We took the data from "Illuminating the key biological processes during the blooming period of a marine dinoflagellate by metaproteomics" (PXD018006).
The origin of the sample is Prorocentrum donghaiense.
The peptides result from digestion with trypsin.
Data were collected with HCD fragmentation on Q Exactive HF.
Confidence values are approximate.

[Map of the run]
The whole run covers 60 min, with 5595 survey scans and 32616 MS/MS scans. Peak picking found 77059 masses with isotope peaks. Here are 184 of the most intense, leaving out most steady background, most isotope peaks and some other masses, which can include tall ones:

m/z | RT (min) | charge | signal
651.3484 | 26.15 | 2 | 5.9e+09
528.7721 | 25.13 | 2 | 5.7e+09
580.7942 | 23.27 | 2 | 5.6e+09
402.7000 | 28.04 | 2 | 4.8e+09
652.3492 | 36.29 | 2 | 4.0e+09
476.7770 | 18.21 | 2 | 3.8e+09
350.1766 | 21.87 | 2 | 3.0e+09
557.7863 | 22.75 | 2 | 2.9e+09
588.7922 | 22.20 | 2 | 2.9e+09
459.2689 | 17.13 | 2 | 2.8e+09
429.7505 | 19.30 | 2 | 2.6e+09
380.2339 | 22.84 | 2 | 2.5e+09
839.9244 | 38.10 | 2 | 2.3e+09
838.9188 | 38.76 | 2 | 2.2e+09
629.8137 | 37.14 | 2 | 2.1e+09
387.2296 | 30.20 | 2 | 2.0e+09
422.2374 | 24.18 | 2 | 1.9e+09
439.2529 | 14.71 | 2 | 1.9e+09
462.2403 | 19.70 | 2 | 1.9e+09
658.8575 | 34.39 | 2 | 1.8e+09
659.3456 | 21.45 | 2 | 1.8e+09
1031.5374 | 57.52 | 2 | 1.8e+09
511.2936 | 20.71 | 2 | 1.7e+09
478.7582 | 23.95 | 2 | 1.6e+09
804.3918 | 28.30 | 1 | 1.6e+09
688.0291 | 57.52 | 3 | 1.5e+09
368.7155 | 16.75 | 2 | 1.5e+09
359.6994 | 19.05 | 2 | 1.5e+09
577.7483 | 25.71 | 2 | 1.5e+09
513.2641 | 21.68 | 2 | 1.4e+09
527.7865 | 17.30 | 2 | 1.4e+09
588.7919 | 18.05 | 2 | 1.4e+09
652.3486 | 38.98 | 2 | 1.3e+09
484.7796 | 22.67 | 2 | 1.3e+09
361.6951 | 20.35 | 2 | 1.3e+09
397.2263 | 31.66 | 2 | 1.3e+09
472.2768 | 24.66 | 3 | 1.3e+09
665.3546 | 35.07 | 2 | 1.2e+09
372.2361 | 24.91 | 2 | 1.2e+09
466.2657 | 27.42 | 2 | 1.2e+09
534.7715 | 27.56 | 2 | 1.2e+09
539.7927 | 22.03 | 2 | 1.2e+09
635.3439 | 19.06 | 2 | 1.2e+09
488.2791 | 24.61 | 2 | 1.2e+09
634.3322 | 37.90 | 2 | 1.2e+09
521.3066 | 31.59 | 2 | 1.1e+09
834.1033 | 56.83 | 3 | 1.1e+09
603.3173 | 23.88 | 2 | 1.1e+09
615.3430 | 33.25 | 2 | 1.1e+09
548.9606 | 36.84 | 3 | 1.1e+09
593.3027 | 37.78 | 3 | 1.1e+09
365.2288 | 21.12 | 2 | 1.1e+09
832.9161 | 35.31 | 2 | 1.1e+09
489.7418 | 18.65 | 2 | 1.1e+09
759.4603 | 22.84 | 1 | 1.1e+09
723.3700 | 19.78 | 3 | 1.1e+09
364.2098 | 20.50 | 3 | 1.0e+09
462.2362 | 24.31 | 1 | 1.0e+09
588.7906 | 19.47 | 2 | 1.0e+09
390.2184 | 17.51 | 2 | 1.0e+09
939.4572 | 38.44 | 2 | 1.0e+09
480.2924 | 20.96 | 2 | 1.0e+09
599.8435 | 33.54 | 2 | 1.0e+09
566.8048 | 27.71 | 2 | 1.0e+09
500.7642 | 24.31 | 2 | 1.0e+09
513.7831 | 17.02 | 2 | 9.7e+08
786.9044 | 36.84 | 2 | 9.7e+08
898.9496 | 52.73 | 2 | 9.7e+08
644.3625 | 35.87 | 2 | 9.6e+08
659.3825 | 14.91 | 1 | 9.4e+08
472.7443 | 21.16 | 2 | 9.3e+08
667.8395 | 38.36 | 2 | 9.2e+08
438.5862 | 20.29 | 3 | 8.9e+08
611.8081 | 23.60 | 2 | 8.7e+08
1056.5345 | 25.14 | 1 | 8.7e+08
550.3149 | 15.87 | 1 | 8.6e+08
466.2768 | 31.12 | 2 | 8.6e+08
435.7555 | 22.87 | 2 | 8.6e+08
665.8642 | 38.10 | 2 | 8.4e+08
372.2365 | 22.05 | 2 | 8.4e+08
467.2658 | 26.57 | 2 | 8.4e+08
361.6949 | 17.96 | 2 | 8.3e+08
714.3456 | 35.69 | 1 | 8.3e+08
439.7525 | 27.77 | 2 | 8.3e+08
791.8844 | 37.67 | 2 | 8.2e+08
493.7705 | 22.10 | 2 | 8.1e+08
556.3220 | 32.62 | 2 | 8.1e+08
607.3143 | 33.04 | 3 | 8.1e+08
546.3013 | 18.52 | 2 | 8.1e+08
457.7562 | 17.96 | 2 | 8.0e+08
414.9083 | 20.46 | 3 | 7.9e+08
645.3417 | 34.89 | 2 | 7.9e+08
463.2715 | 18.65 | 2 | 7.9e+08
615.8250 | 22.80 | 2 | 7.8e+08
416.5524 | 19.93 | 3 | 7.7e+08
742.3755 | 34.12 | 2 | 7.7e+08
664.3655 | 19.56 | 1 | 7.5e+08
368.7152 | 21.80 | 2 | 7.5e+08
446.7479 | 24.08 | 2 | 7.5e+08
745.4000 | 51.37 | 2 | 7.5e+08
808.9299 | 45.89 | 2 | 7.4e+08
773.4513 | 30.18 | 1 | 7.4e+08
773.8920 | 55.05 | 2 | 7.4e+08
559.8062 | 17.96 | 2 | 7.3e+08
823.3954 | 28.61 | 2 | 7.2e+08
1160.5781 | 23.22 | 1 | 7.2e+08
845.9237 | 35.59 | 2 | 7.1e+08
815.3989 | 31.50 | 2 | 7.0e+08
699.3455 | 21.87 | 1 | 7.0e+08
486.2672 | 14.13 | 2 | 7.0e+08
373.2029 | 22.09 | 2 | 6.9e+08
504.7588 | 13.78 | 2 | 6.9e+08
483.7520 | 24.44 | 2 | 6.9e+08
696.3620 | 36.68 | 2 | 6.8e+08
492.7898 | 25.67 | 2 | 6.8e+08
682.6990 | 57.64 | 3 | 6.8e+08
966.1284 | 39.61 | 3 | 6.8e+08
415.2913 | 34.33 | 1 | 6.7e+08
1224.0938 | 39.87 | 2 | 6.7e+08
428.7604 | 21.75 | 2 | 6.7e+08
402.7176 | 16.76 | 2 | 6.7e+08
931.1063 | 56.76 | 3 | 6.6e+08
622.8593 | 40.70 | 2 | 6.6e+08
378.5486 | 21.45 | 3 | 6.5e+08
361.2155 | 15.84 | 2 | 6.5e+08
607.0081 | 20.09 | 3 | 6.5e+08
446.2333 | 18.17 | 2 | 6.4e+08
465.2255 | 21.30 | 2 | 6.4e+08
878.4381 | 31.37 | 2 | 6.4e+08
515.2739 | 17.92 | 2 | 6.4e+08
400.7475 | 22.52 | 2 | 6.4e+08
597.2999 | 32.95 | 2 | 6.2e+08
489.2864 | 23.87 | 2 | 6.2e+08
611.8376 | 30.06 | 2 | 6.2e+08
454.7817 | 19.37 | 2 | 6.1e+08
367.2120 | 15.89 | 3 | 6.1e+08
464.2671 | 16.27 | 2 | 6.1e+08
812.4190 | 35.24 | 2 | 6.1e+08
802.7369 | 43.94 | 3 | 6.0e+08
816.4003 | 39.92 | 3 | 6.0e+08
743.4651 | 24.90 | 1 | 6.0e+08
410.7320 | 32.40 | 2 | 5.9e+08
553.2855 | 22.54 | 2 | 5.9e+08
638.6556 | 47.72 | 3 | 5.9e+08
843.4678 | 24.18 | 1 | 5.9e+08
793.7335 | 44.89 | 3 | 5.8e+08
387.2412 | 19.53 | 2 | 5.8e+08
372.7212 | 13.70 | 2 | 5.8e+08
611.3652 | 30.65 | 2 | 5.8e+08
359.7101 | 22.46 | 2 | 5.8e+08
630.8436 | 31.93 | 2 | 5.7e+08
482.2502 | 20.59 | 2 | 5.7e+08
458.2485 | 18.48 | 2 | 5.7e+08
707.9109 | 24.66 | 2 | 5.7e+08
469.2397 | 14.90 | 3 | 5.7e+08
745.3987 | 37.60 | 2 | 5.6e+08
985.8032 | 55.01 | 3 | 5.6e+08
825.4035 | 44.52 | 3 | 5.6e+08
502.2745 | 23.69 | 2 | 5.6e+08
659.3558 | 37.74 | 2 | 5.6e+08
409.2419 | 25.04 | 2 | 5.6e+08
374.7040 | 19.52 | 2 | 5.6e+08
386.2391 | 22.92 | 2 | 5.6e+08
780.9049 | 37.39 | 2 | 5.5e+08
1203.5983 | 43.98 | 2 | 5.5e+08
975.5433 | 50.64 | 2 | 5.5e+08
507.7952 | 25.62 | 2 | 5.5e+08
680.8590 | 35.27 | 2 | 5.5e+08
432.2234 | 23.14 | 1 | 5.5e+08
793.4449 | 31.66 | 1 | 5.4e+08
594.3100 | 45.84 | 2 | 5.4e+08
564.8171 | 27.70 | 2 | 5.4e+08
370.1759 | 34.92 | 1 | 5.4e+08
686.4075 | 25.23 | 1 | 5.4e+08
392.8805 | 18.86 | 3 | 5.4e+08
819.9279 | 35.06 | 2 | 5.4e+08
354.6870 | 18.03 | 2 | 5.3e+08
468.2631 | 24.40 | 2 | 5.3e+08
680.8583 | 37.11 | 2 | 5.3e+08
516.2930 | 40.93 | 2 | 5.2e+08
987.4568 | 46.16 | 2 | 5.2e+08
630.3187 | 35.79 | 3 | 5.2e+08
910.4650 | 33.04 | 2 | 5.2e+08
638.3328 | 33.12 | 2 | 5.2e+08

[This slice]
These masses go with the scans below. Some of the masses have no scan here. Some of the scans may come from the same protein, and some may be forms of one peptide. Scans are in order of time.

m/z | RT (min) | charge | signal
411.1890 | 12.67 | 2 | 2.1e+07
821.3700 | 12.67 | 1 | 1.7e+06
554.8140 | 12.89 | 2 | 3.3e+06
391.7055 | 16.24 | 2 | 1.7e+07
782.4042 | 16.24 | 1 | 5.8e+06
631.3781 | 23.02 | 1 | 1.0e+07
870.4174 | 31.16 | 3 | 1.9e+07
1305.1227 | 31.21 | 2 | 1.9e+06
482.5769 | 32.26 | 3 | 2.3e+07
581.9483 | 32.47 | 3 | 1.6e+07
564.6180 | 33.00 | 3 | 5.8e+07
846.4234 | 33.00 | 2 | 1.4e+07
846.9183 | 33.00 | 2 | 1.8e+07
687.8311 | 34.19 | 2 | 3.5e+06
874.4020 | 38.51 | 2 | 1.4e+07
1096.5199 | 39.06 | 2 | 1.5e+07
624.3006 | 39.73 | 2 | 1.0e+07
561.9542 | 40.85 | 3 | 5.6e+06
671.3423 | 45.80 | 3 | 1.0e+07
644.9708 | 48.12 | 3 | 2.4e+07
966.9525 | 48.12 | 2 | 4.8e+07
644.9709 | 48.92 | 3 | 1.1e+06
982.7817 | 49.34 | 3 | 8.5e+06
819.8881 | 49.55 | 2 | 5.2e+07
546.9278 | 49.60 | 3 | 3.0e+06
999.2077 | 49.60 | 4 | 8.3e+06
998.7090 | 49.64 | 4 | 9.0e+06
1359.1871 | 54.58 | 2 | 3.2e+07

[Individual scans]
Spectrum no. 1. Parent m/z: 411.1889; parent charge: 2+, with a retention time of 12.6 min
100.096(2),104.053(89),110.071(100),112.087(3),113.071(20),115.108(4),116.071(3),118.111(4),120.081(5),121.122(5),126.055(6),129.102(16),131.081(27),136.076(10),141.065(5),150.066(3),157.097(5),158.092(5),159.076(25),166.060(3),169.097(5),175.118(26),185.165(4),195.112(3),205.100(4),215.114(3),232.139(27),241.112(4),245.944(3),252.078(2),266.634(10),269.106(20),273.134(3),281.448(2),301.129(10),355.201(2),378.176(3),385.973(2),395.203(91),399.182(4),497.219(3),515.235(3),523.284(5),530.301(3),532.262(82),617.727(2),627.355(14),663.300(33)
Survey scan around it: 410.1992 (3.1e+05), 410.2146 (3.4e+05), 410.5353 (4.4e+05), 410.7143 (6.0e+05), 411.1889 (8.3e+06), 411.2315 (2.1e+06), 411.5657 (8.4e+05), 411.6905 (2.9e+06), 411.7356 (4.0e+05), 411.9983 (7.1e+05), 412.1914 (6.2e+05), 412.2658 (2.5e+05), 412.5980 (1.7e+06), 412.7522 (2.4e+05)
Likeliest peptide: GTMHYGR, 99%
Interpreted peaks: imm. M 104.053, imm. H 110.071, imm. R-NH3 112.087, a2 131.081, imm. Y 136.076, b2-H2O 141.065, y1-NH3 158.092, b2 159.076, y1 175.118, y2-NH3 215.114, y2 232.139, int. MH-CO 241.112, y4++ 266.634, int. MH 269.106, int. HY-CO 273.134, int. HY 301.129, y3-NH3 378.176, y3 395.203, y4-NH3 515.235, y4 532.262, y5 663.300

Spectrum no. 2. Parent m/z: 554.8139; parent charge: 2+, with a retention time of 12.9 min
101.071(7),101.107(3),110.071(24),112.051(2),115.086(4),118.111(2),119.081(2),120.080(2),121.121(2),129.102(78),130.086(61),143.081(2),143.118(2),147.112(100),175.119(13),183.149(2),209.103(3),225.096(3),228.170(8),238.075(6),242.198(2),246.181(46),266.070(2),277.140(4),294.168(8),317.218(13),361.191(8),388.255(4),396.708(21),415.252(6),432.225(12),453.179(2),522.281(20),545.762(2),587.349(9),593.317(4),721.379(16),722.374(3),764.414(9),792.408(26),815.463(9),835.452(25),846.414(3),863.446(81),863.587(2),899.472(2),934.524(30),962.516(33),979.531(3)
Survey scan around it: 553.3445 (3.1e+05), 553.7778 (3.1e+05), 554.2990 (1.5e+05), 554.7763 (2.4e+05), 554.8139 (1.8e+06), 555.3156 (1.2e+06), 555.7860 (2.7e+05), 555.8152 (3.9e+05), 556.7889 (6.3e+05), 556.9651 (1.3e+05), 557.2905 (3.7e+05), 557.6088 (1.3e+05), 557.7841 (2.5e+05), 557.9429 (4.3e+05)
Likeliest peptide: unknown

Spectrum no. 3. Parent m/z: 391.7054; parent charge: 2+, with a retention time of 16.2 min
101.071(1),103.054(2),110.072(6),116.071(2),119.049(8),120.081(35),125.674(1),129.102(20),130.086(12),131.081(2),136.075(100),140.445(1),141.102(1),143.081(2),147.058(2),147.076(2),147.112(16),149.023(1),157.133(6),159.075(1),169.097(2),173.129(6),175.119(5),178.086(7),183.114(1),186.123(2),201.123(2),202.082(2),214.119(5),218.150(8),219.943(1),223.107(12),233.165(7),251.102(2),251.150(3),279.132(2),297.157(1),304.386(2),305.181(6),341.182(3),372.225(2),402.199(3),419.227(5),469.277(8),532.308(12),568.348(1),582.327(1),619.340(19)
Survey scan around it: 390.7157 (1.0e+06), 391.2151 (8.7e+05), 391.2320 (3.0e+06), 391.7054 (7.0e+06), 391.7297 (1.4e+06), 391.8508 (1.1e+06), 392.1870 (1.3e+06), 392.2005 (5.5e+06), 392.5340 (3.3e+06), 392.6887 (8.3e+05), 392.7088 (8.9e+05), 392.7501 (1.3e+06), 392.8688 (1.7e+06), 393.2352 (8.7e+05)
Likeliest peptide: YSLNSAK, 95%
Interpreted peaks: y1-H2O 129.102, y1-NH3 130.086, int. SA-CO 131.081, imm. Y 136.075, y1 147.112, int. SA 159.075, y2-NH3 201.123, int. NS 202.082, y2 218.150, a2 223.107, b2 251.102, y3 305.181, y4-NH3 402.199, y4 419.227, y5 532.308, y6 619.340

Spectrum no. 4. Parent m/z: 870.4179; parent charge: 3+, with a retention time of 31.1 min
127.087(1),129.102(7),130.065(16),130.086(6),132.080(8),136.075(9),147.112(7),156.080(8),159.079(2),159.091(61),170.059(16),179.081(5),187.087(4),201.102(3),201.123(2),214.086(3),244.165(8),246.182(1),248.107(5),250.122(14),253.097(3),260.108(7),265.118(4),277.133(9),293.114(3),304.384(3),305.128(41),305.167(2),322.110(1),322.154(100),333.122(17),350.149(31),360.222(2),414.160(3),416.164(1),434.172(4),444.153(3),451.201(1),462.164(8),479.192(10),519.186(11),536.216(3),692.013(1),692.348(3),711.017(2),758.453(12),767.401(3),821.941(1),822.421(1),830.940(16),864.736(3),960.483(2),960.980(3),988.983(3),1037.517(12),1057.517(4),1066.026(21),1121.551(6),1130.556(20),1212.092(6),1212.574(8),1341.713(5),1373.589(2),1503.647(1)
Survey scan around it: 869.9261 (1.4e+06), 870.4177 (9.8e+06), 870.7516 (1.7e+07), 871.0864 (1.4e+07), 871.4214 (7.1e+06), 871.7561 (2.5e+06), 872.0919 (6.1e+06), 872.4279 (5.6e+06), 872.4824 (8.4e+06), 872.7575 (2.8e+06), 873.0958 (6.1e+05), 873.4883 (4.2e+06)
Likeliest peptide: WYEGPGGSDYRPGNTVDRLENVK, 99%
Interpreted peaks: y1-H2O 129.102, y1-NH3 130.086, imm. Y 136.075, y1 147.112, imm. W 159.091, int. TV 201.123, y2 246.182, int. YE-CO 265.118, int. YE 293.114, a2 322.154, b2 350.149, y3 360.222, int. PGGSD 414.160, a3 451.201, b3 479.192, b4 536.216, y20+++ 711.017, y6 758.453, y14-H2O++ 821.941, y14-NH3++ 822.421, y14++ 830.940, parent-NH3+++ 864.736, y17++ 960.483, y17++ iso1 960.980, y18++ 988.983, y19++ 1037.517, y20-NH3++ 1057.517, y20++ 1066.026, y21-H2O++ 1121.551, y21++ 1130.556, y22++ 1212.092, y12 1341.713

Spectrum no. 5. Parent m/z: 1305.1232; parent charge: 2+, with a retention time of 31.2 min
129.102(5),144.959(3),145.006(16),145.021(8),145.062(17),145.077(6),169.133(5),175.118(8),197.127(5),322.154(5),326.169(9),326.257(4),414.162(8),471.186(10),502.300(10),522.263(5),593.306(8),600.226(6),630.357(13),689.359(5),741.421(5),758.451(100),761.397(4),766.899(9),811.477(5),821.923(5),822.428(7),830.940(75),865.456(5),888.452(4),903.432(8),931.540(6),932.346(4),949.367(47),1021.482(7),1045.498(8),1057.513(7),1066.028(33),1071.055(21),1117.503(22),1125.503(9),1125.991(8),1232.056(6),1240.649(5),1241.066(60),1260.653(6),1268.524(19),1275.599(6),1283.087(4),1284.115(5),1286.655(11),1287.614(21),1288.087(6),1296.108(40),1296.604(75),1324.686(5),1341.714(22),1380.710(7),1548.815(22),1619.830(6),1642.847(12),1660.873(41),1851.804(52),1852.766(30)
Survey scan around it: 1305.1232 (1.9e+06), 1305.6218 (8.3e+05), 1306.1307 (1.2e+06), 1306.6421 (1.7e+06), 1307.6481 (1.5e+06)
Same neutral mass as scan 4, at another charge and at about the same time. Recurring here: that scan's y6, y12, y14++ and y20++.
Likeliest peptide: WYEGPGGSDYRPGNTVDRLENVK, 90%
Interpreted peaks: y1-H2O 129.102, int. GS 145.062, a2 322.154, int. PGGSD 414.162, y6-NH3 741.421, y6 758.451, y14-NH3++ 822.428, y14++ 830.940, y15++ 888.452, b9 949.367, y20-NH3++ 1057.513, y20++ 1066.028, b20++ 1125.503, b22++ 1232.056, b11 1268.524, parent-H2O++ 1296.108, parent-NH3++ 1296.604, y12-NH3 1324.686, y12 1341.714, y14-H2O 1642.847, y14 1660.873, b17 1851.804

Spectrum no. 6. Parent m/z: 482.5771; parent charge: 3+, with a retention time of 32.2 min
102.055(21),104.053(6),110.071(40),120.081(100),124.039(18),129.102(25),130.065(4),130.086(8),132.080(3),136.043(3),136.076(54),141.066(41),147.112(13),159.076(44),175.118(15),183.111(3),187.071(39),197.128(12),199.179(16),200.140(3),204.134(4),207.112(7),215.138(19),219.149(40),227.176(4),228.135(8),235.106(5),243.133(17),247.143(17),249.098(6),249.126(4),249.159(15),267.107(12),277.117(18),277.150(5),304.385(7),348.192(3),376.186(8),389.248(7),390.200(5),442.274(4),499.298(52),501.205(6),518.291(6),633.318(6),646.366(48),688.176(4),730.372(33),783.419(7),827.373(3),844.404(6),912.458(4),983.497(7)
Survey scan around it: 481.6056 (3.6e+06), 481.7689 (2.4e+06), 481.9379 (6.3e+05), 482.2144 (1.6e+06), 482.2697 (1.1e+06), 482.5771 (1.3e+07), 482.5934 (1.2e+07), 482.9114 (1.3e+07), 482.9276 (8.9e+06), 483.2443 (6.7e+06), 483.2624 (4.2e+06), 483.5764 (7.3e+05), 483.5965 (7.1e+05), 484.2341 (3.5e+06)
Likeliest peptide: GEIYAEHFGPLGR, 99%
Interpreted peaks: imm. E 102.055, imm. H 110.071, imm. F 120.081, imm. Y 136.076, a2 159.076, y1 175.118, b2 187.071, int. YA-CO 207.112, int. EI-CO 215.138, int. YA 235.106, int. EI 243.133, int. EH-H2O 249.098, int. EH 267.107, int. IYA 348.192, y4 442.274, y5 499.298, int. YAEH 501.205, y6 646.366, y7 783.419, y8 912.458, y9 983.497

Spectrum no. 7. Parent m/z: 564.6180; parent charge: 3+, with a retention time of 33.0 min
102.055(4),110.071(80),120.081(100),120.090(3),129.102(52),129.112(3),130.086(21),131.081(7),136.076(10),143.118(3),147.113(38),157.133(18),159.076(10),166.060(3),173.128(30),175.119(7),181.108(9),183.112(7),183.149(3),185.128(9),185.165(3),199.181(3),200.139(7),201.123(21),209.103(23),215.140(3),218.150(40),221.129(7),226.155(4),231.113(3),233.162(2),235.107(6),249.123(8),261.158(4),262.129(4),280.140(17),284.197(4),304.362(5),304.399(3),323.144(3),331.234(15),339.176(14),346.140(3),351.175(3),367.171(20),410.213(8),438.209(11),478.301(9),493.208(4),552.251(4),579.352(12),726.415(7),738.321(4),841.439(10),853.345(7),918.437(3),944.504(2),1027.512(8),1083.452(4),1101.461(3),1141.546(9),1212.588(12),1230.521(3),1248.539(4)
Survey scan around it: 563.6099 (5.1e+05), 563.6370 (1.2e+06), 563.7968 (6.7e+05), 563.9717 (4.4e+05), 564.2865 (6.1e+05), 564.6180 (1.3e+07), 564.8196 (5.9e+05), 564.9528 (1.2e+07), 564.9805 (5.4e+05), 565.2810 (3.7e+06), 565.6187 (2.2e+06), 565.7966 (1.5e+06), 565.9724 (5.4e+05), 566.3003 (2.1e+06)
Likeliest peptide: ISAAHANGEDFTFLAK, 99%
Interpreted peaks: imm. E 102.055, imm. H 110.071, imm. F 120.081, y1-H2O 129.102, y1-NH3 130.086, int. SA-CO 131.081, y1 147.113, int. LA-CO 157.133, int. SA 159.076, a2 173.128, int. AH-CO 181.108, b2-H2O 183.112, int. LA 185.128, y2-H2O 200.139, b2 201.123, int. AH 209.103, y2 218.150, int. FT-CO 221.129, int. FT-H2O 231.113, int. FL-CO 233.162, int. FT 249.123, int. FL 261.158, int. AAH 280.140, int. HAN 323.144, y3 331.234, int. AAHA 351.175, int. SAAH 367.171, y4 478.301, y5 579.352, y6 726.415, y7 841.439, y9 1027.512, y10 1141.546, y11 1212.588

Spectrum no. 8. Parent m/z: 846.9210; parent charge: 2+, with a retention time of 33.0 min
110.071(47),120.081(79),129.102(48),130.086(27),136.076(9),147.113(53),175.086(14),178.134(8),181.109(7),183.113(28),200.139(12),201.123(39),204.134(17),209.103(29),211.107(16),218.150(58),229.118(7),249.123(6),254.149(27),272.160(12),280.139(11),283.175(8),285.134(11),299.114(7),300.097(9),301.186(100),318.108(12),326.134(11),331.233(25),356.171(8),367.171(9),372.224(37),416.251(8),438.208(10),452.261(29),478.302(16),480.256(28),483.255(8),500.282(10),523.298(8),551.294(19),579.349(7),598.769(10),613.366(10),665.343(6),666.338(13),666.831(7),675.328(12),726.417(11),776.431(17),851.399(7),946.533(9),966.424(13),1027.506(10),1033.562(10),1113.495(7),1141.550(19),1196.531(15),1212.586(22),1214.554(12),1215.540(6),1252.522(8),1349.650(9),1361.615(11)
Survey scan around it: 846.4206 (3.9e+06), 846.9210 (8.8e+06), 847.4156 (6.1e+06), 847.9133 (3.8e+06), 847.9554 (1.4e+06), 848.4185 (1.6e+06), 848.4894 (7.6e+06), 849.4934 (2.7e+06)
Likeliest peptide: ISAAHANGEDFTFLAK via the M+1 peak, 99%
Interpreted peaks: imm. H 110.071, imm. F 120.081, y1-H2O 129.102, y1-NH3 130.086, y1 147.113, int. AH-CO 181.109, b2-H2O 183.113, y2-H2O 200.139, b2 201.123, int. AH 209.103, y2 218.150, int. FT 249.123, b3-H2O 254.149, b3 272.160, int. AAH 280.139, y3 331.233, int. SAAH 367.171, a5 452.261, y4 478.302, b5 480.256, a6 523.298, b6 551.294, y5 579.349, b12-H2O++ 598.769, y12++ 675.328, y6 726.417, b9 851.399, b10 966.424, y9 1027.506, b11 1113.495, y10 1141.550, b12-H2O 1196.531, y11 1212.586, y12 1349.650, b13 1361.615

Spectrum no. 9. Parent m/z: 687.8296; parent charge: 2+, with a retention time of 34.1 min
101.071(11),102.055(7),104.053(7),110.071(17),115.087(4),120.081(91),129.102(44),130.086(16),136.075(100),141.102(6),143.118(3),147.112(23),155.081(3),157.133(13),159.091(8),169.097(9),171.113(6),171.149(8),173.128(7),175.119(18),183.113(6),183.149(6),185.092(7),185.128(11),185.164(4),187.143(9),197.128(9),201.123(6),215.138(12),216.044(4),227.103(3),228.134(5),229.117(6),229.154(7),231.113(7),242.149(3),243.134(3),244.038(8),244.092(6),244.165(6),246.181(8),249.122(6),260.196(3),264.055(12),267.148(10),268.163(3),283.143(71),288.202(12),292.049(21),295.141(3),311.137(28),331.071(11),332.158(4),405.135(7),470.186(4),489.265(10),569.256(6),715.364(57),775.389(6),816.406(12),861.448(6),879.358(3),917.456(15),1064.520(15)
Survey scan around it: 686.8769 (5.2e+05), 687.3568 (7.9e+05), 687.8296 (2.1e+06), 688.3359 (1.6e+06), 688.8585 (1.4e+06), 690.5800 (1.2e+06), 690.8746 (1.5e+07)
Likeliest peptide: YFFTTPEGGEVK, 99%
Interpreted peaks: imm. E 102.055, imm. F 120.081, y1-H2O 129.102, y1-NH3 130.086, imm. Y 136.075, y1 147.112, int. EV-CO 201.123, int. PE 227.103, int. EV 229.117, y2-NH3 229.154, int. FT-H2O 231.113, int. EGG 244.092, y2 246.181, int. FT 249.122, int. FF-CO 267.148, a2 283.143, int. FF 295.141, b2 311.137, int. PEGGE 470.186, y5 489.265, int. PEGGEV 569.256, y7 715.364, y8 816.406, y9 917.456, y10 1064.520

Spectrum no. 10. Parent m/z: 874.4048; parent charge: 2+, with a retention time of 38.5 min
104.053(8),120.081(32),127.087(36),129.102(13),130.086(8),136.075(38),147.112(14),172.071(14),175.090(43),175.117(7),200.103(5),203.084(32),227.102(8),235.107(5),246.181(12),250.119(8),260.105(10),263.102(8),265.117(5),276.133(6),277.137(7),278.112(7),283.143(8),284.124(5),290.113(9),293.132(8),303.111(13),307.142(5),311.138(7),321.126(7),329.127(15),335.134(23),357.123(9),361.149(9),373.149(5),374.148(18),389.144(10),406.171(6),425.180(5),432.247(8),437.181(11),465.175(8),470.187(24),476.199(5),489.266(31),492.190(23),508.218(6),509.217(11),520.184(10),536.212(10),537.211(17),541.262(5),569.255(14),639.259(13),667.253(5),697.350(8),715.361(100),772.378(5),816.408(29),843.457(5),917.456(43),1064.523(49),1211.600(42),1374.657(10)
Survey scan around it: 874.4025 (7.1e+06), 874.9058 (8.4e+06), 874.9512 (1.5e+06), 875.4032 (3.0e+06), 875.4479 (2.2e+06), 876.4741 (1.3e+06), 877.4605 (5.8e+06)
Relative to scan 9, this peptide measures about 373.15 Da heavier. The peaks in common include that scan's y1, y2, y5, y7, y8, y9 and y10.
Likeliest peptide: AMGNYFFTTPEGGEVK, 99%
Interpreted peaks: imm. M 104.053, imm. F 120.081, y1-H2O 129.102, y1-NH3 130.086, imm. Y 136.075, y1 147.112, int. GN 172.071, a2 175.090, b2 203.084, int. PE 227.102, y2 246.181, int. NY-CO 250.119, b3 260.105, int. NY 278.112, int. YF-CO 283.143, int. PEG 284.124, int. MGN 303.111, int. YF 311.138, int. GNY 335.134, b4-NH3 357.123, b4 374.148, int. NYF 425.180, y4 432.247, int. PEGGE 470.187, y5 489.266, a5 509.217, b5-NH3 520.184, b5 537.211, int. PEGGEV 569.255, b6-NH3 667.253, y7-H2O 697.350, y7 715.361, y8 816.408, y9 917.456, y10 1064.523, y11 1211.600, y12 1374.657

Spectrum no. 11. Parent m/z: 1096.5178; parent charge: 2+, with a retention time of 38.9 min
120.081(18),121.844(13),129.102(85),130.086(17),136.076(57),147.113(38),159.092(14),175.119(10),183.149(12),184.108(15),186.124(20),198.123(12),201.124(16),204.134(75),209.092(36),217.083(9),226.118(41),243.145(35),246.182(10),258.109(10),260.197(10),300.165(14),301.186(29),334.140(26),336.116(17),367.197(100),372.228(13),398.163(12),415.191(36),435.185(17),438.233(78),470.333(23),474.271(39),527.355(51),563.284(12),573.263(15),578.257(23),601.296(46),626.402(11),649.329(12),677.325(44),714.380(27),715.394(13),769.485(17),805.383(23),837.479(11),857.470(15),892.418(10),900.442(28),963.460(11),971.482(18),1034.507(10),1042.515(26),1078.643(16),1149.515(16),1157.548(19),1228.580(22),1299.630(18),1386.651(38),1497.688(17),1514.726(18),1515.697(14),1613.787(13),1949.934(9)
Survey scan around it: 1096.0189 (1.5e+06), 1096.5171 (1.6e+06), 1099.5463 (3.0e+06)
Likeliest peptide: DKGDYVQ[Deamidated]AAAEAAGELYAYGK via the M+1 peak, 75% / DKGDYVQAAAEAAGELYAYGK via the M+2 peak, 10%
A deamidated peptide is hard to tell from a heavier isotope of the unmodified one.
Interpreted peaks (first sequence): y1-H2O 129.102, y1-NH3 130.086, imm. Y 136.076, y1 147.113, y2-H2O 186.124, y2 204.134, b2-H2O 226.118, int. AGE 258.109, int. GDY 336.116, y3 367.197, b4-H2O 398.163, int. GDYV 435.185, y4 438.233, y5 601.296, y6 714.380, y8 900.442, y9 971.482, y10 1042.515

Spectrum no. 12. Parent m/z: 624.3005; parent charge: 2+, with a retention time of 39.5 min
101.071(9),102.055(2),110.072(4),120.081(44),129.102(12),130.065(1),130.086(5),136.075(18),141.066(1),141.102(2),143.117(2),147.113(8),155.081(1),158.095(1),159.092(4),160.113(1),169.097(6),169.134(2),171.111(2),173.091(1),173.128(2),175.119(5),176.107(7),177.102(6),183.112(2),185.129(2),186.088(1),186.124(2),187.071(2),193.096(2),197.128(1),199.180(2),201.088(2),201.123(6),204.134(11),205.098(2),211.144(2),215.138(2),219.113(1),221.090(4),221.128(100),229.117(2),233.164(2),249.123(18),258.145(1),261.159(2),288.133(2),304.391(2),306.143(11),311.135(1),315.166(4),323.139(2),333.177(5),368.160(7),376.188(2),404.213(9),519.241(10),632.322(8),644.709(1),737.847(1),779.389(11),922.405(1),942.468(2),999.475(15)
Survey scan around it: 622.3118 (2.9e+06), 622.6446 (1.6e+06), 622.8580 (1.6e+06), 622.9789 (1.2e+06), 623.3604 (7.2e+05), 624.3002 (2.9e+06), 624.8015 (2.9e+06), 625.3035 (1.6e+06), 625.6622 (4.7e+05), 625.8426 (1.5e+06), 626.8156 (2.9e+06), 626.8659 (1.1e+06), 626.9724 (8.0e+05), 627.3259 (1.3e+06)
Likeliest peptide: TFGYFLDAEGK, 99%
Interpreted peaks: imm. E 102.055, imm. F 120.081, y1-H2O 129.102, y1-NH3 130.086, imm. Y 136.075, y1 147.113, int. AE-CO 173.091, int. FG-CO 177.102, y2-H2O 186.124, int. DA 187.071, int. GY-CO 193.096, int. AE 201.088, int. LD-CO 201.123, y2 204.134, int. FG 205.098, int. GY 221.090, a2 221.128, int. LD 229.117, int. FL-CO 233.164, b2 249.123, int. FL 261.159, b3-H2O 288.133, b3 306.143, y3-H2O 315.166, y3 333.177, int. FGY 368.160, int. FLD 376.188, y4 404.213, y5 519.241, y6 632.322, y7 779.389, y8 942.468, y9 999.475

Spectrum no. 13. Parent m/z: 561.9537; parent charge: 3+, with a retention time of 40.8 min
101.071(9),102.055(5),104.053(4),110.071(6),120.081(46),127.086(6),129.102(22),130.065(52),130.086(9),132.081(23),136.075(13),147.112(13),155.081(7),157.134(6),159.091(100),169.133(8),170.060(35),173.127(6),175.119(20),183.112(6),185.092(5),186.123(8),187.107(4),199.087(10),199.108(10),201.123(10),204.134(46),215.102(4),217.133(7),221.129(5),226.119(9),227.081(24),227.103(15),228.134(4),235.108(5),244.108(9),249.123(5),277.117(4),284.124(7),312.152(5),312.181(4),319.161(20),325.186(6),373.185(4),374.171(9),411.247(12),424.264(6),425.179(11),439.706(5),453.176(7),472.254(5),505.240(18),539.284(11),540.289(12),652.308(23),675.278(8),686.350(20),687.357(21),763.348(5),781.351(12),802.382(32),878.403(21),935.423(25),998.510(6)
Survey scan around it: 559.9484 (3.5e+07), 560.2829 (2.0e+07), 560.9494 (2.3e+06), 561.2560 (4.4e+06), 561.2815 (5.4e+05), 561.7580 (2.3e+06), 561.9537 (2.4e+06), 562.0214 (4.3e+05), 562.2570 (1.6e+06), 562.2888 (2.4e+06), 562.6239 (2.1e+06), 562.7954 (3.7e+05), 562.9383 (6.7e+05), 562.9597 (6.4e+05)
Likeliest peptide: FPQVVDPVDFEVHR, 99%
Interpreted peaks: imm. Q 101.071, imm. E 102.055, imm. H 110.071, imm. F 120.081, y1 175.119, a2 217.133, y2 312.181, int. PQV 325.186, b3 373.185, y3 411.247, b4 472.254, int. PQVVD 539.284, y4 540.289, b6 686.350, y5 687.357, y6 802.382, y8 998.510

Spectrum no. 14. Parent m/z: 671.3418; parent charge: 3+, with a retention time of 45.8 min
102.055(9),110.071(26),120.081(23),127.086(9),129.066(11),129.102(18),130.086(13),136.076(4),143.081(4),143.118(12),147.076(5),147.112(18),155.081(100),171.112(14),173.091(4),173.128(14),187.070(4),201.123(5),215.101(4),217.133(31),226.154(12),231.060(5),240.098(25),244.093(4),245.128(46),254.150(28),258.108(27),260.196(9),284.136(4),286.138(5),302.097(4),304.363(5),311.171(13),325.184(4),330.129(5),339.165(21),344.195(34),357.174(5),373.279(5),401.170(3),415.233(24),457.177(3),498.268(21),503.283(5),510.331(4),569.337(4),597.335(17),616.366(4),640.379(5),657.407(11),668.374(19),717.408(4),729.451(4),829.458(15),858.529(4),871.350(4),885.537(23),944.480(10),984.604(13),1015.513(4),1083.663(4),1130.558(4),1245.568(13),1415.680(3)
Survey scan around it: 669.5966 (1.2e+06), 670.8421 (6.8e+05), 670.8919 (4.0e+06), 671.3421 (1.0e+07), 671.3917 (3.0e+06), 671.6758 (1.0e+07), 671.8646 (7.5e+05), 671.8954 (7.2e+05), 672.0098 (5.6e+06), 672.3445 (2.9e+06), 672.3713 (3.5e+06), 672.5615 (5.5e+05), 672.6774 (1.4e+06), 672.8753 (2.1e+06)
Likeliest peptide: PGVPFVAVDDADGDFHILK, 99%
Interpreted peaks: imm. H 110.071, imm. F 120.081, a2 127.086, y1-H2O 129.102, y1-NH3 130.086, int. VA-CO 143.118, y1 147.112, b2 155.081, int. VA 171.112, int. DA 187.070, int. VD 215.101, int. PF-CO 217.133, a3 226.154, int. DD 231.060, int. ADG 244.093, int. PF 245.128, b3 254.150, y2 260.196, int. AVD 286.138, int. DDA 302.097, int. VDD 330.129, int. VPF 344.195, y3 373.279, y7++ 415.233, b5 498.268, y4 510.331, b6 597.335, y5-NH3 640.379, y5 657.407, b7 668.374, y7 829.458, y8 944.480, y9 1015.513, y10 1130.558, y11 1245.568, y13 1415.680

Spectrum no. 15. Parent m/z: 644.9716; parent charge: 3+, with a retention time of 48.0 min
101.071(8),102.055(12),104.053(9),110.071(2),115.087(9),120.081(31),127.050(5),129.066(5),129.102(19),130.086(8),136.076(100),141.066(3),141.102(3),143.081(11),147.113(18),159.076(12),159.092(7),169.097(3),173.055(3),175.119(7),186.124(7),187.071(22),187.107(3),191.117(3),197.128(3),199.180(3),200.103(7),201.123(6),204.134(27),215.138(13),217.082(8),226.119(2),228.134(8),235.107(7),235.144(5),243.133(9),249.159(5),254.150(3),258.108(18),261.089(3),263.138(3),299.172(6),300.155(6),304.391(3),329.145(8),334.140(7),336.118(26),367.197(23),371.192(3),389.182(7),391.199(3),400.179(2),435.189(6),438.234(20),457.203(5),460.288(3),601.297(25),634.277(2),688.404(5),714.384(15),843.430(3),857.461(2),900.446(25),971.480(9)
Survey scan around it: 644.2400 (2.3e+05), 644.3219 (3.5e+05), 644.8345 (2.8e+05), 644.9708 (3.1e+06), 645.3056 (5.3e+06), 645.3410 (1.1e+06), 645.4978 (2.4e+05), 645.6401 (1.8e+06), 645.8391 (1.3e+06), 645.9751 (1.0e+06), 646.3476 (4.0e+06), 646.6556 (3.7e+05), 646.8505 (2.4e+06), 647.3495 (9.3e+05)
Likeliest peptide: GDYVQAAADAAGELYAYGK, 99%
Interpreted peaks: imm. Q 101.071, imm. E 102.055, int. AA-CO 115.087, int. AG 129.066, y1-H2O 129.102, y1-NH3 130.086, imm. Y 136.076, int. AA 143.081, y1 147.113, int. AD-CO 159.076, b2 173.055, y2-H2O 186.124, int. AD 187.071, y2-NH3 187.107, int. QA 200.103, y2 204.134, int. EL-CO 215.138, int. VQ 228.134, int. YA 235.107, int. YV-CO 235.144, int. EL 243.133, int. AAD 258.108, int. YV 263.138, int. VQA 299.172, int. GEL 300.155, int. AAAD 329.145, b3 336.118, y3 367.197, int. AGEL 371.192, int. YVQ 391.199, b4 435.189, y4 438.234, y5 601.297, b6 634.277, y6 714.384, y7 843.430, y8 900.446, y9 971.480

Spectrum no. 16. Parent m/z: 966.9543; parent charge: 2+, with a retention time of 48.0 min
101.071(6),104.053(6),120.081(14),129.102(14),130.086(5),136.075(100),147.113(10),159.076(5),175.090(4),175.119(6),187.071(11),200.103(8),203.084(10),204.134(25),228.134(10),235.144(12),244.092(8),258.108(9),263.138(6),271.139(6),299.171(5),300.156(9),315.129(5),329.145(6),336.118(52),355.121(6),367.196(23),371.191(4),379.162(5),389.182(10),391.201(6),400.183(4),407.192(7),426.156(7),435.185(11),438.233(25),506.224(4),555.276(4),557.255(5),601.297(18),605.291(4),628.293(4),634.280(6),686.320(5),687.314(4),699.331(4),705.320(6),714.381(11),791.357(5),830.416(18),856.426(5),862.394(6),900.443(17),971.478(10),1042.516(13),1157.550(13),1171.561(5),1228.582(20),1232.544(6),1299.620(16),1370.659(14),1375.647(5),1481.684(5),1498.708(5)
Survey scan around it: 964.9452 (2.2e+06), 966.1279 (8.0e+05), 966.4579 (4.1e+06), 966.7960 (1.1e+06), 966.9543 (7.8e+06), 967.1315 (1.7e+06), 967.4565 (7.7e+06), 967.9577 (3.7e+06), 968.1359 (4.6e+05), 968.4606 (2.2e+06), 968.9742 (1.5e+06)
Same neutral mass as scan 15, at another charge and at about the same time. Shared peaks include that scan's y1, y2, y3, y4, y5, y6, y8 and y9.
Likeliest peptide: GDYVQAAADAAGELYAYGK, 99%
Interpreted peaks: imm. Q 101.071, y1-H2O 129.102, y1-NH3 130.086, imm. Y 136.075, y1 147.113, int. AD-CO 159.076, int. AD 187.071, int. QA 200.103, y2 204.134, int. VQ 228.134, int. YV-CO 235.144, int. AAD 258.108, int. YV 263.138, int. QAA 271.139, int. VQA 299.171, int. GEL 300.156, int. DAAG 315.129, int. AAAD 329.145, b3 336.118, y3 367.196, int. AGEL 371.191, a4 407.192, b4 435.185, y4 438.233, int. DYVQ 506.224, y5 601.297, b6 634.280, b7-H2O 687.314, b7 705.320, y6 714.381, y8 900.443, y9 971.478, y10 1042.516, y11 1157.550, y12 1228.582, y13 1299.620, y14 1370.659, y15-NH3 1481.684, y15 1498.708

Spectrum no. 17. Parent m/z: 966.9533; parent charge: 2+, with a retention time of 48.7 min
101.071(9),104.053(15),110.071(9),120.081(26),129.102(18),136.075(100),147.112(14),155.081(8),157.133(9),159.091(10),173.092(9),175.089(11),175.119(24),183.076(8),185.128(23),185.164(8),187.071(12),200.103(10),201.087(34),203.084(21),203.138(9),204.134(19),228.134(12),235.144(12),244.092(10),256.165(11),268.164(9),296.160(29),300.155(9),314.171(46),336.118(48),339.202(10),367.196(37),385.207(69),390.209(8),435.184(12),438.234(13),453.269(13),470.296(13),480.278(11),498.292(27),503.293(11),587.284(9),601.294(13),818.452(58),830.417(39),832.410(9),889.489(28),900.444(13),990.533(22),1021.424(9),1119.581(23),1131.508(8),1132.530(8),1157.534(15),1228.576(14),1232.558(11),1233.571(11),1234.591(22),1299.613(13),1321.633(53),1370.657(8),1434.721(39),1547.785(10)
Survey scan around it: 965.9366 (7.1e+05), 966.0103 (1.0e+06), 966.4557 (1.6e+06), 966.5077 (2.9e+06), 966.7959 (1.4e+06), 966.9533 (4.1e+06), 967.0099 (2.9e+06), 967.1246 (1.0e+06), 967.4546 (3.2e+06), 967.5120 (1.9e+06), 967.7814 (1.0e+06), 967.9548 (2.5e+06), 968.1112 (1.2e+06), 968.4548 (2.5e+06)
Same neutral mass as scan 15, at another charge. Recurring here: scan 15's b3, b4, y1, y2, y3, y4, y5 and y8.
Likeliest peptide: GDYVQAAADAAGELYAYGK, 99%
Interpreted peaks: imm. Q 101.071, y1-H2O 129.102, imm. Y 136.075, y1 147.112, int. AAG 200.103, y2 204.134, int. GEL 300.155, b3 336.118, y3 367.196, b4 435.184, y4 438.234, y5 601.294, y8 900.444, y11 1157.534, y12 1228.576, y13 1299.613, y14 1370.657

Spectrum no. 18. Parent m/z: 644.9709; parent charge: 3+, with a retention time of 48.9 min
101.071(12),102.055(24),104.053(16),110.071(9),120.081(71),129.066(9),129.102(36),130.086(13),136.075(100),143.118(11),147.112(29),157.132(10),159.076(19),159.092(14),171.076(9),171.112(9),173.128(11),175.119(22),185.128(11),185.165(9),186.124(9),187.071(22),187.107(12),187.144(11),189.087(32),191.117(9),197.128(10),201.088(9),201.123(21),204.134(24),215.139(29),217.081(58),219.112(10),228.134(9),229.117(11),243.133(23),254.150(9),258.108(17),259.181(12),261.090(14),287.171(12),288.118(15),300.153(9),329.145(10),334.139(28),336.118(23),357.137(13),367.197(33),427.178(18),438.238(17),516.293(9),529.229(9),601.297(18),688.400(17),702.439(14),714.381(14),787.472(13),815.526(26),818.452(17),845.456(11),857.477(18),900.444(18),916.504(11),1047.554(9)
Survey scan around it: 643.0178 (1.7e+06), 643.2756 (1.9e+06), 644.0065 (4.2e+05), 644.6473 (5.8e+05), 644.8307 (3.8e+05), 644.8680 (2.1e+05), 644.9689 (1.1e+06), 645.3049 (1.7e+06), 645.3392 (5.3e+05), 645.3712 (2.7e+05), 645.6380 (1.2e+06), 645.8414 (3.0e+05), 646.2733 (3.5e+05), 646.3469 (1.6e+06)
Same neutral mass as scan 17, at another charge and at about the same time. The peaks in common include that scan's b3, y1, y2, y3, y4, y5 and y8.
Likeliest peptide: GDYVQAAADAAGELYAYGK, 90%
Interpreted peaks: imm. Q 101.071, imm. E 102.055, y1-H2O 129.102, y1-NH3 130.086, imm. Y 136.075, y1 147.112, y2-H2O 186.124, y2-NH3 187.107, y2 204.134, int. AAD 258.108, int. GEL 300.153, int. AAAD 329.145, b3 336.118, y3 367.197, y4 438.238, y5 601.297, y6 714.381, y8 900.444

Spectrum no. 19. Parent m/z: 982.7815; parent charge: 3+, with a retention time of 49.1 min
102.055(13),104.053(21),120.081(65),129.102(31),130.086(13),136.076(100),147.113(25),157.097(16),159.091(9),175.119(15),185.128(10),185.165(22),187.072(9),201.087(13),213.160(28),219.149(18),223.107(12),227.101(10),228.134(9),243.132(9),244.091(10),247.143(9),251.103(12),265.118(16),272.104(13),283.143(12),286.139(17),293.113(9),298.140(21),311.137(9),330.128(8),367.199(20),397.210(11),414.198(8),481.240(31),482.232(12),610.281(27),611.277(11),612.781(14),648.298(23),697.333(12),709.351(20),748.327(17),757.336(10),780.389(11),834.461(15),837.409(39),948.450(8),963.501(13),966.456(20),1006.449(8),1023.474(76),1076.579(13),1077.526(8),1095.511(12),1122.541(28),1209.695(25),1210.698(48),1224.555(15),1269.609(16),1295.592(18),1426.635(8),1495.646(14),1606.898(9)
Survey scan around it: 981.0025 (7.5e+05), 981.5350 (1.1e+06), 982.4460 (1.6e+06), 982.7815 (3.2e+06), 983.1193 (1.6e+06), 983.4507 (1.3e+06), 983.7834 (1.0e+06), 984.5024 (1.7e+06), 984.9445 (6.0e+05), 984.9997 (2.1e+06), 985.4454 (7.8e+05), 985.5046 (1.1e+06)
Likeliest peptide: EYTFRPTAEEAMSYFVGEGAVENGYK via the M+1 peak, 99%
Interpreted peaks: a1 102.055, imm. M 104.053, imm. F 120.081, y1-H2O 129.102, y1-NH3 130.086, imm. Y 136.076, y1 147.113, int. VG 157.097, int. GE 187.072, int. AE 201.087, int. FV-CO 219.149, int. SY-CO 223.107, int. GAV 228.134, int. EN 244.091, int. FV 247.143, int. SY 251.103, a2 265.118, int. YF-CO 283.143, int. VGE 286.139, b2 293.113, int. YF 311.137, int. AEE 330.128, y3 367.199, int. AVEN 414.198, y4 481.240, y5 610.281, b10++ 612.781, b11++ 648.298, b5 697.333, y6 709.351, b13-H2O++ 748.327, b13++ 757.336, y7 780.389, y8 837.409, b8-H2O 948.450, y10-NH3 1006.449, y10 1023.474, b9 1095.511, y11 1122.541, b10 1224.555, y12 1269.609, b11 1295.592, b12 1426.635, b13-H2O 1495.646

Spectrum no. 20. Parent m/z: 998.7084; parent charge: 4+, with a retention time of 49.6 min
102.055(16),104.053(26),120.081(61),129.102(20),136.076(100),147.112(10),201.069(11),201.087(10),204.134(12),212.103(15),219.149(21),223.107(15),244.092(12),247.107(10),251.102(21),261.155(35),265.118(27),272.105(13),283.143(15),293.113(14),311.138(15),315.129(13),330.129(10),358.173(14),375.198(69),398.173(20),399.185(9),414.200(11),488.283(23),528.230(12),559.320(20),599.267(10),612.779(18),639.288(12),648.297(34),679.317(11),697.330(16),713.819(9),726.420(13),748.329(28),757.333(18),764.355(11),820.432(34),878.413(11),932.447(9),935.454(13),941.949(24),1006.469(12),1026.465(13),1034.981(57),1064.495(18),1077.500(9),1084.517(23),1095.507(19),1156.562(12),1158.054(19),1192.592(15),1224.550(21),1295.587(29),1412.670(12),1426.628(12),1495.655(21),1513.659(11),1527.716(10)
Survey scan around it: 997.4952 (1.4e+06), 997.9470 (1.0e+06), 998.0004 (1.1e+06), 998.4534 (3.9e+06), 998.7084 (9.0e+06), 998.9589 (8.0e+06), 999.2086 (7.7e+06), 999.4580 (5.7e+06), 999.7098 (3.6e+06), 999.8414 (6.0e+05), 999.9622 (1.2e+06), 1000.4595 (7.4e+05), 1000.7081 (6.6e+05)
Likeliest peptide: EYTFRPTAEEAMSYFVGEGAVENGYKEDGGFAINGGK via the M+1 peak, 98%
Interpreted peaks: a1 102.055, imm. M 104.053, imm. F 120.081, y1-H2O 129.102, imm. Y 136.076, y1 147.112, int. AE 201.087, y2 204.134, int. SY-CO 223.107, int. EN 244.092, int. SY 251.102, y3 261.155, a2 265.118, int. YF-CO 283.143, b2 293.113, int. YF 311.138, int. GEGA 315.129, int. AEE 330.129, y4-NH3 358.173, y4 375.198, int. SYF 398.173, int. PTAE 399.185, int. AVEN 414.200, y5 488.283, int. PTAEE 528.230, y6 559.320, int. PTAEEA 599.267, b10++ 612.779, b11-H2O++ 639.288, b11++ 648.297, b5-H2O 679.317, b5 697.330, b12++ 713.819, b13-H2O++ 748.329, b13++ 757.333, y9 820.432, y10 935.454, y19++ 941.949, y20++ 1006.469, y21-NH3++ 1026.465, y21++ 1034.981, y11 1064.495, b9-H2O 1077.500, y22++ 1084.517, b9 1095.507, y23++ 1158.054, y12 1192.592, b10 1224.550, b11 1295.587, y14 1412.670, b12 1426.628, b13-H2O 1495.655, b13 1513.659

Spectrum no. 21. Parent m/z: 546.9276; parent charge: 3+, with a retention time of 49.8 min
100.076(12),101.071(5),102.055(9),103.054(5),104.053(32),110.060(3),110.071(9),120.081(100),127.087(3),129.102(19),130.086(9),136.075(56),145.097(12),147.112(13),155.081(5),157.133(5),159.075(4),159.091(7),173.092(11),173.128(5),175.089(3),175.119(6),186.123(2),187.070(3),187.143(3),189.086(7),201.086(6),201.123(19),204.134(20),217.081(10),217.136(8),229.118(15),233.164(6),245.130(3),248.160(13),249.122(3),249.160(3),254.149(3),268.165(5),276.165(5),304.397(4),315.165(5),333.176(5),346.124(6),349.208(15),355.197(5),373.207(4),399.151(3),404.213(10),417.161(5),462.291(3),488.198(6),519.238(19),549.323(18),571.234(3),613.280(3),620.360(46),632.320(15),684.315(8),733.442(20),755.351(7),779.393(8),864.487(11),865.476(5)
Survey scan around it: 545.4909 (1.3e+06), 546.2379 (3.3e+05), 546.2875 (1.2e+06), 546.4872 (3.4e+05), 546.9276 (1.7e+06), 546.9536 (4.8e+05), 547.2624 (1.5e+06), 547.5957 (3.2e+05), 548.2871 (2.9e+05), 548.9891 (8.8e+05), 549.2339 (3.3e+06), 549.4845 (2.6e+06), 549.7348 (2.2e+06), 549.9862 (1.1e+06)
Compared with scan 12, this peptide measures about 391.17 Da heavier. Shared peaks include scan 12's y1, y2, y3, y4, y5, y6 and y7.
Likeliest peptide: VEYTFGYFLDAEGK, 99%
Interpreted peaks: imm. E 102.055, imm. F 120.081, y1-H2O 129.102, y1-NH3 130.086, imm. Y 136.075, y1 147.112, int. DA-CO 159.075, y2-H2O 186.123, int. DA 187.070, int. AE 201.086, a2 201.123, y2 204.134, b2 229.118, int. TF 249.122, y3-H2O 315.165, y3 333.176, y4 404.213, y5 519.238, y6 632.320, y7 779.393
Looks chimeric with: ATISEEAAMIASLTTK, 3+, precursor 546.29. Ions: b2 173.092, y2 248.160, y3 349.208, b4 373.207, y4 462.291, y5 549.323, y6 620.360, y7 733.442, y8 864.487

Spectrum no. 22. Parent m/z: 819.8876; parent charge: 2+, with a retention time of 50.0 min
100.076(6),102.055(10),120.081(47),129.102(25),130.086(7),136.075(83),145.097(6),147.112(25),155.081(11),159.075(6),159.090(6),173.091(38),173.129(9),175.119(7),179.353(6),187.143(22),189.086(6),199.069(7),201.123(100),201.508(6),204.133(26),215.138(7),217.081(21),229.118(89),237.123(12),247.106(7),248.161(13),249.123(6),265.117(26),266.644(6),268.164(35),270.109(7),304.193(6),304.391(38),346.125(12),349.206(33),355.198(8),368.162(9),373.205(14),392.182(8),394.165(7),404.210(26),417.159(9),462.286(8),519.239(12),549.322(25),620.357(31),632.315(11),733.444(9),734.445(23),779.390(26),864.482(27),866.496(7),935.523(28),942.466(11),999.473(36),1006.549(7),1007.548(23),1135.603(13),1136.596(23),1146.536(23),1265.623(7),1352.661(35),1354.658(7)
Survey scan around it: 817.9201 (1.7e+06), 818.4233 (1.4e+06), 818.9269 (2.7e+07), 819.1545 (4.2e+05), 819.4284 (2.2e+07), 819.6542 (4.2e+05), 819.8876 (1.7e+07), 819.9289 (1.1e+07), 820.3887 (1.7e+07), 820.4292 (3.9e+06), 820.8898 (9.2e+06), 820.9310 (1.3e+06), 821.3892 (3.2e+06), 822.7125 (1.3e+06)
The same neutral mass as scan 21, at another charge and at about the same time. Recurring here: scan 21's b2, y1, y2, y4, y5, y6 and y7.
Likeliest peptide: VEYTFGYFLDAEGK, 99%
Interpreted peaks: imm. E 102.055, imm. F 120.081, y1-H2O 129.102, y1-NH3 130.086, imm. Y 136.075, y1 147.112, a2 201.123, y2 204.133, b2 229.118, int. YT-CO 237.123, int. YT-H2O 247.106, int. TF 249.123, int. YT 265.117, b3 392.182, y4 404.210, y5 519.239, y6 632.315, y7 779.390, y8 942.466, y9 999.473, y10 1146.536
Looks chimeric with: ATISEEAAMIASLTTK, 2+, precursor 818.93. Ions: b2 173.091, y2 248.161, y3 349.206, b4 373.205, y4 462.286, y5 549.322, y6 620.357, y7 733.444, y8 864.482, y9 935.523, y10 1006.549, y11 1135.603

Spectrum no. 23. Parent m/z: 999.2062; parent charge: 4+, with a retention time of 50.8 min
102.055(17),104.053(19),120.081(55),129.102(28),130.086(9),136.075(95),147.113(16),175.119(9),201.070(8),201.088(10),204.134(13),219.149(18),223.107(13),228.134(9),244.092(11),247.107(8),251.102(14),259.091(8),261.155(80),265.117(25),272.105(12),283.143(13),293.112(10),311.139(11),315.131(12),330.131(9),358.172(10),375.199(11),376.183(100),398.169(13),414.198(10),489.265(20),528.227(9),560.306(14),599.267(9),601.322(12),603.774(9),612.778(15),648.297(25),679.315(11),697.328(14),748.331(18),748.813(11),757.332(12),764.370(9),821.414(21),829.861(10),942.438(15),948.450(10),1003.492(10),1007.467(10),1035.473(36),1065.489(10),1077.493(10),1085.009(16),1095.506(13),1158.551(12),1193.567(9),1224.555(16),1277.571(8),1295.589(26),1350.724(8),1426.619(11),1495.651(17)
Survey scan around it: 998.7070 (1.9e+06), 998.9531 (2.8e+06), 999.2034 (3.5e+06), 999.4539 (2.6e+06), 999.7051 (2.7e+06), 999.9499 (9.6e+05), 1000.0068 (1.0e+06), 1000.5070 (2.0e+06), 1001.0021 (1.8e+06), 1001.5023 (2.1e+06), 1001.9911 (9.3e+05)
Likeliest peptide: EYTFRPTAEEAMSYFVGEGAVENGYKEDGGFAIN[Deamidated]GGK via the M+2 peak, 90%
Interpreted peaks: a1 102.055, imm. M 104.053, imm. F 120.081, y1-H2O 129.102, y1-NH3 130.086, imm. Y 136.075, y1 147.113, int. AE 201.088, y2 204.134, int. SY-CO 223.107, int. GAV 228.134, int. EN 244.092, int. SY 251.102, int. EE 259.091, y3 261.155, a2 265.117, int. YF-CO 283.143, b2 293.112, int. YF 311.139, int. GEGA 315.131, int. AEE 330.131, y4-H2O 358.172, y4 376.183, int. SYF 398.169, int. AVEN 414.198, y5 489.265, int. PTAEE 528.227, y6 560.306, int. PTAEEA 599.267, b10-H2O++ 603.774, b10++ 612.778, b11++ 648.297, b5-H2O 679.315, b5 697.328, b13-H2O++ 748.331, b13-NH3++ 748.813, b13++ 757.332, y9 821.414, b14-H2O++ 829.861, y19++ 942.438, b8-H2O 948.450, y21++ 1035.473, y11 1065.489, b9-H2O 1077.493, y22++ 1085.009, b9 1095.506, y23++ 1158.551, y12 1193.567, b10 1224.555, b11-H2O 1277.571, b11 1295.589, b12 1426.619, b13-H2O 1495.651

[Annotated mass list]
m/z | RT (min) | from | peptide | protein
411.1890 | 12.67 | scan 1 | GTMHYGR | HEAT repeat-containing protein 1 (A0ABN9THF1)
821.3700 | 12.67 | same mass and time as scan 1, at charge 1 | GTMHYGR | HEAT repeat-containing protein 1 (A0ABN9THF1)
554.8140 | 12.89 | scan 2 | no label | -
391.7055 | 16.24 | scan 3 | YSLNSAK | Activator of Hsp90 ATPase N-terminal domain-containing protein (A0ABN9UQP5)
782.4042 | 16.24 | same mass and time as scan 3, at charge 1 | YSLNSAK | Activator of Hsp90 ATPase N-terminal domain-containing protein (A0ABN9UQP5)
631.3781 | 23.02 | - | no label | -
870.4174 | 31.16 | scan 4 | WYEGPGGSDYRPGNTVDRLENVK | HEAT repeat-containing protein 1 (A0ABN9THF1)
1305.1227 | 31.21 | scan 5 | WYEGPGGSDYRPGNTVDRLENVK | HEAT repeat-containing protein 1 (A0ABN9THF1)
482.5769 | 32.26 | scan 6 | GEIYAEHFGPLGR | Activator of Hsp90 ATPase N-terminal domain-containing protein (A0ABN9UQP5)
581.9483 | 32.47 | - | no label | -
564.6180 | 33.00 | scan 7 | ISAAHANGEDFTFLAK | a variant or close relative of Phosphoribosyl-AMP cyclohydrolase (A0ABN9RNZ8)
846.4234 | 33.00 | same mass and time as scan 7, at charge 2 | ISAAHANGEDFTFLAK | a variant or close relative of Phosphoribosyl-AMP cyclohydrolase (A0ABN9RNZ8)
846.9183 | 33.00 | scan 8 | ISAAHANGEDFTFLAK via the M+1 peak | a variant or close relative of Phosphoribosyl-AMP cyclohydrolase (A0ABN9RNZ8)
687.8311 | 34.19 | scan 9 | YFFTTPEGGEVK | a variant or close relative of Phosphoribosyl-AMP cyclohydrolase (A0ABN9RNZ8)
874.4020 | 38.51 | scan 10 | AMGNYFFTTPEGGEVK | a variant or close relative of Phosphoribosyl-AMP cyclohydrolase (A0ABN9RNZ8)
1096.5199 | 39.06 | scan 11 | DKGDYVQ[Deamidated]AAAEAAGELYAYGK via the M+1 peak (uncertain) | Phosphoribosyl-AMP cyclohydrolase (A0ABN9RNZ8)
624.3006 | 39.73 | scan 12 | TFGYFLDAEGK | Phosphoribosyl-AMP cyclohydrolase (A0ABN9RNZ8)
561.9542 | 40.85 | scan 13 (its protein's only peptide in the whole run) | FPQVVDPVDFEVHR | Uncharacterized protein (A0ABN9VBN0) (rests on one peptide)
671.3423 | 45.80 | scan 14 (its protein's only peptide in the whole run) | PGVPFVAVDDADGDFHILK | Hexosyltransferase (A0ABN9RPJ4) (rests on one peptide)
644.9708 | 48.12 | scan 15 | GDYVQAAADAAGELYAYGK | Phosphoribosyl-AMP cyclohydrolase (A0ABN9RNZ8)
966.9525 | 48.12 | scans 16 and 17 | GDYVQAAADAAGELYAYGK | Phosphoribosyl-AMP cyclohydrolase (A0ABN9RNZ8)
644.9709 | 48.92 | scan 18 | GDYVQAAADAAGELYAYGK | Phosphoribosyl-AMP cyclohydrolase (A0ABN9RNZ8)
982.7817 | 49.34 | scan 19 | EYTFRPTAEEAMSYFVGEGAVENGYK via the M+1 peak | Phosphoribosyl-AMP cyclohydrolase (A0ABN9RNZ8)
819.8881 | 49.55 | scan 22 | VEYTFGYFLDAEGK | Phosphoribosyl-AMP cyclohydrolase (A0ABN9RNZ8)
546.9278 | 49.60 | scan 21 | VEYTFGYFLDAEGK | Phosphoribosyl-AMP cyclohydrolase (A0ABN9RNZ8)
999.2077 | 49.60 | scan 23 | EYTFRPTAEEAMSYFVGEGAVENGYKEDGGFAIN[Deamidated]GGK via the M+2 peak | Phosphoribosyl-AMP cyclohydrolase (A0ABN9RNZ8)
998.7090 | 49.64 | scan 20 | EYTFRPTAEEAMSYFVGEGAVENGYKEDGGFAINGGK via the M+1 peak | Phosphoribosyl-AMP cyclohydrolase (A0ABN9RNZ8)
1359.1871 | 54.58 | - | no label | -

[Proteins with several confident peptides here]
- Scans 1, 4 and 5: 2 peptides of HEAT repeat-containing protein 1 (PCOR1329_LOCUS39104, A0ABN9THF1, Prorocentrum cordatum). These scans cover residues 2920-2949 of its 4731 residues.
- Scans 3 and 6: 2 peptides of Activator of Hsp90 ATPase N-terminal domain-containing protein (PCOR1329_LOCUS50610, A0ABN9UQP5, Prorocentrum cordatum). These scans cover residues 246-258 and 404-410 of its 576 residues.
- Scans 7, 8, 9, 10, 11, 12, 15, 16, 17, 18, 19, 20, 21, 22 and 23: 9 peptides of Phosphoribosyl-AMP cyclohydrolase (PCOR1329_LOCUS21886, A0ABN9RNZ8, Prorocentrum cordatum) or of its close relatives.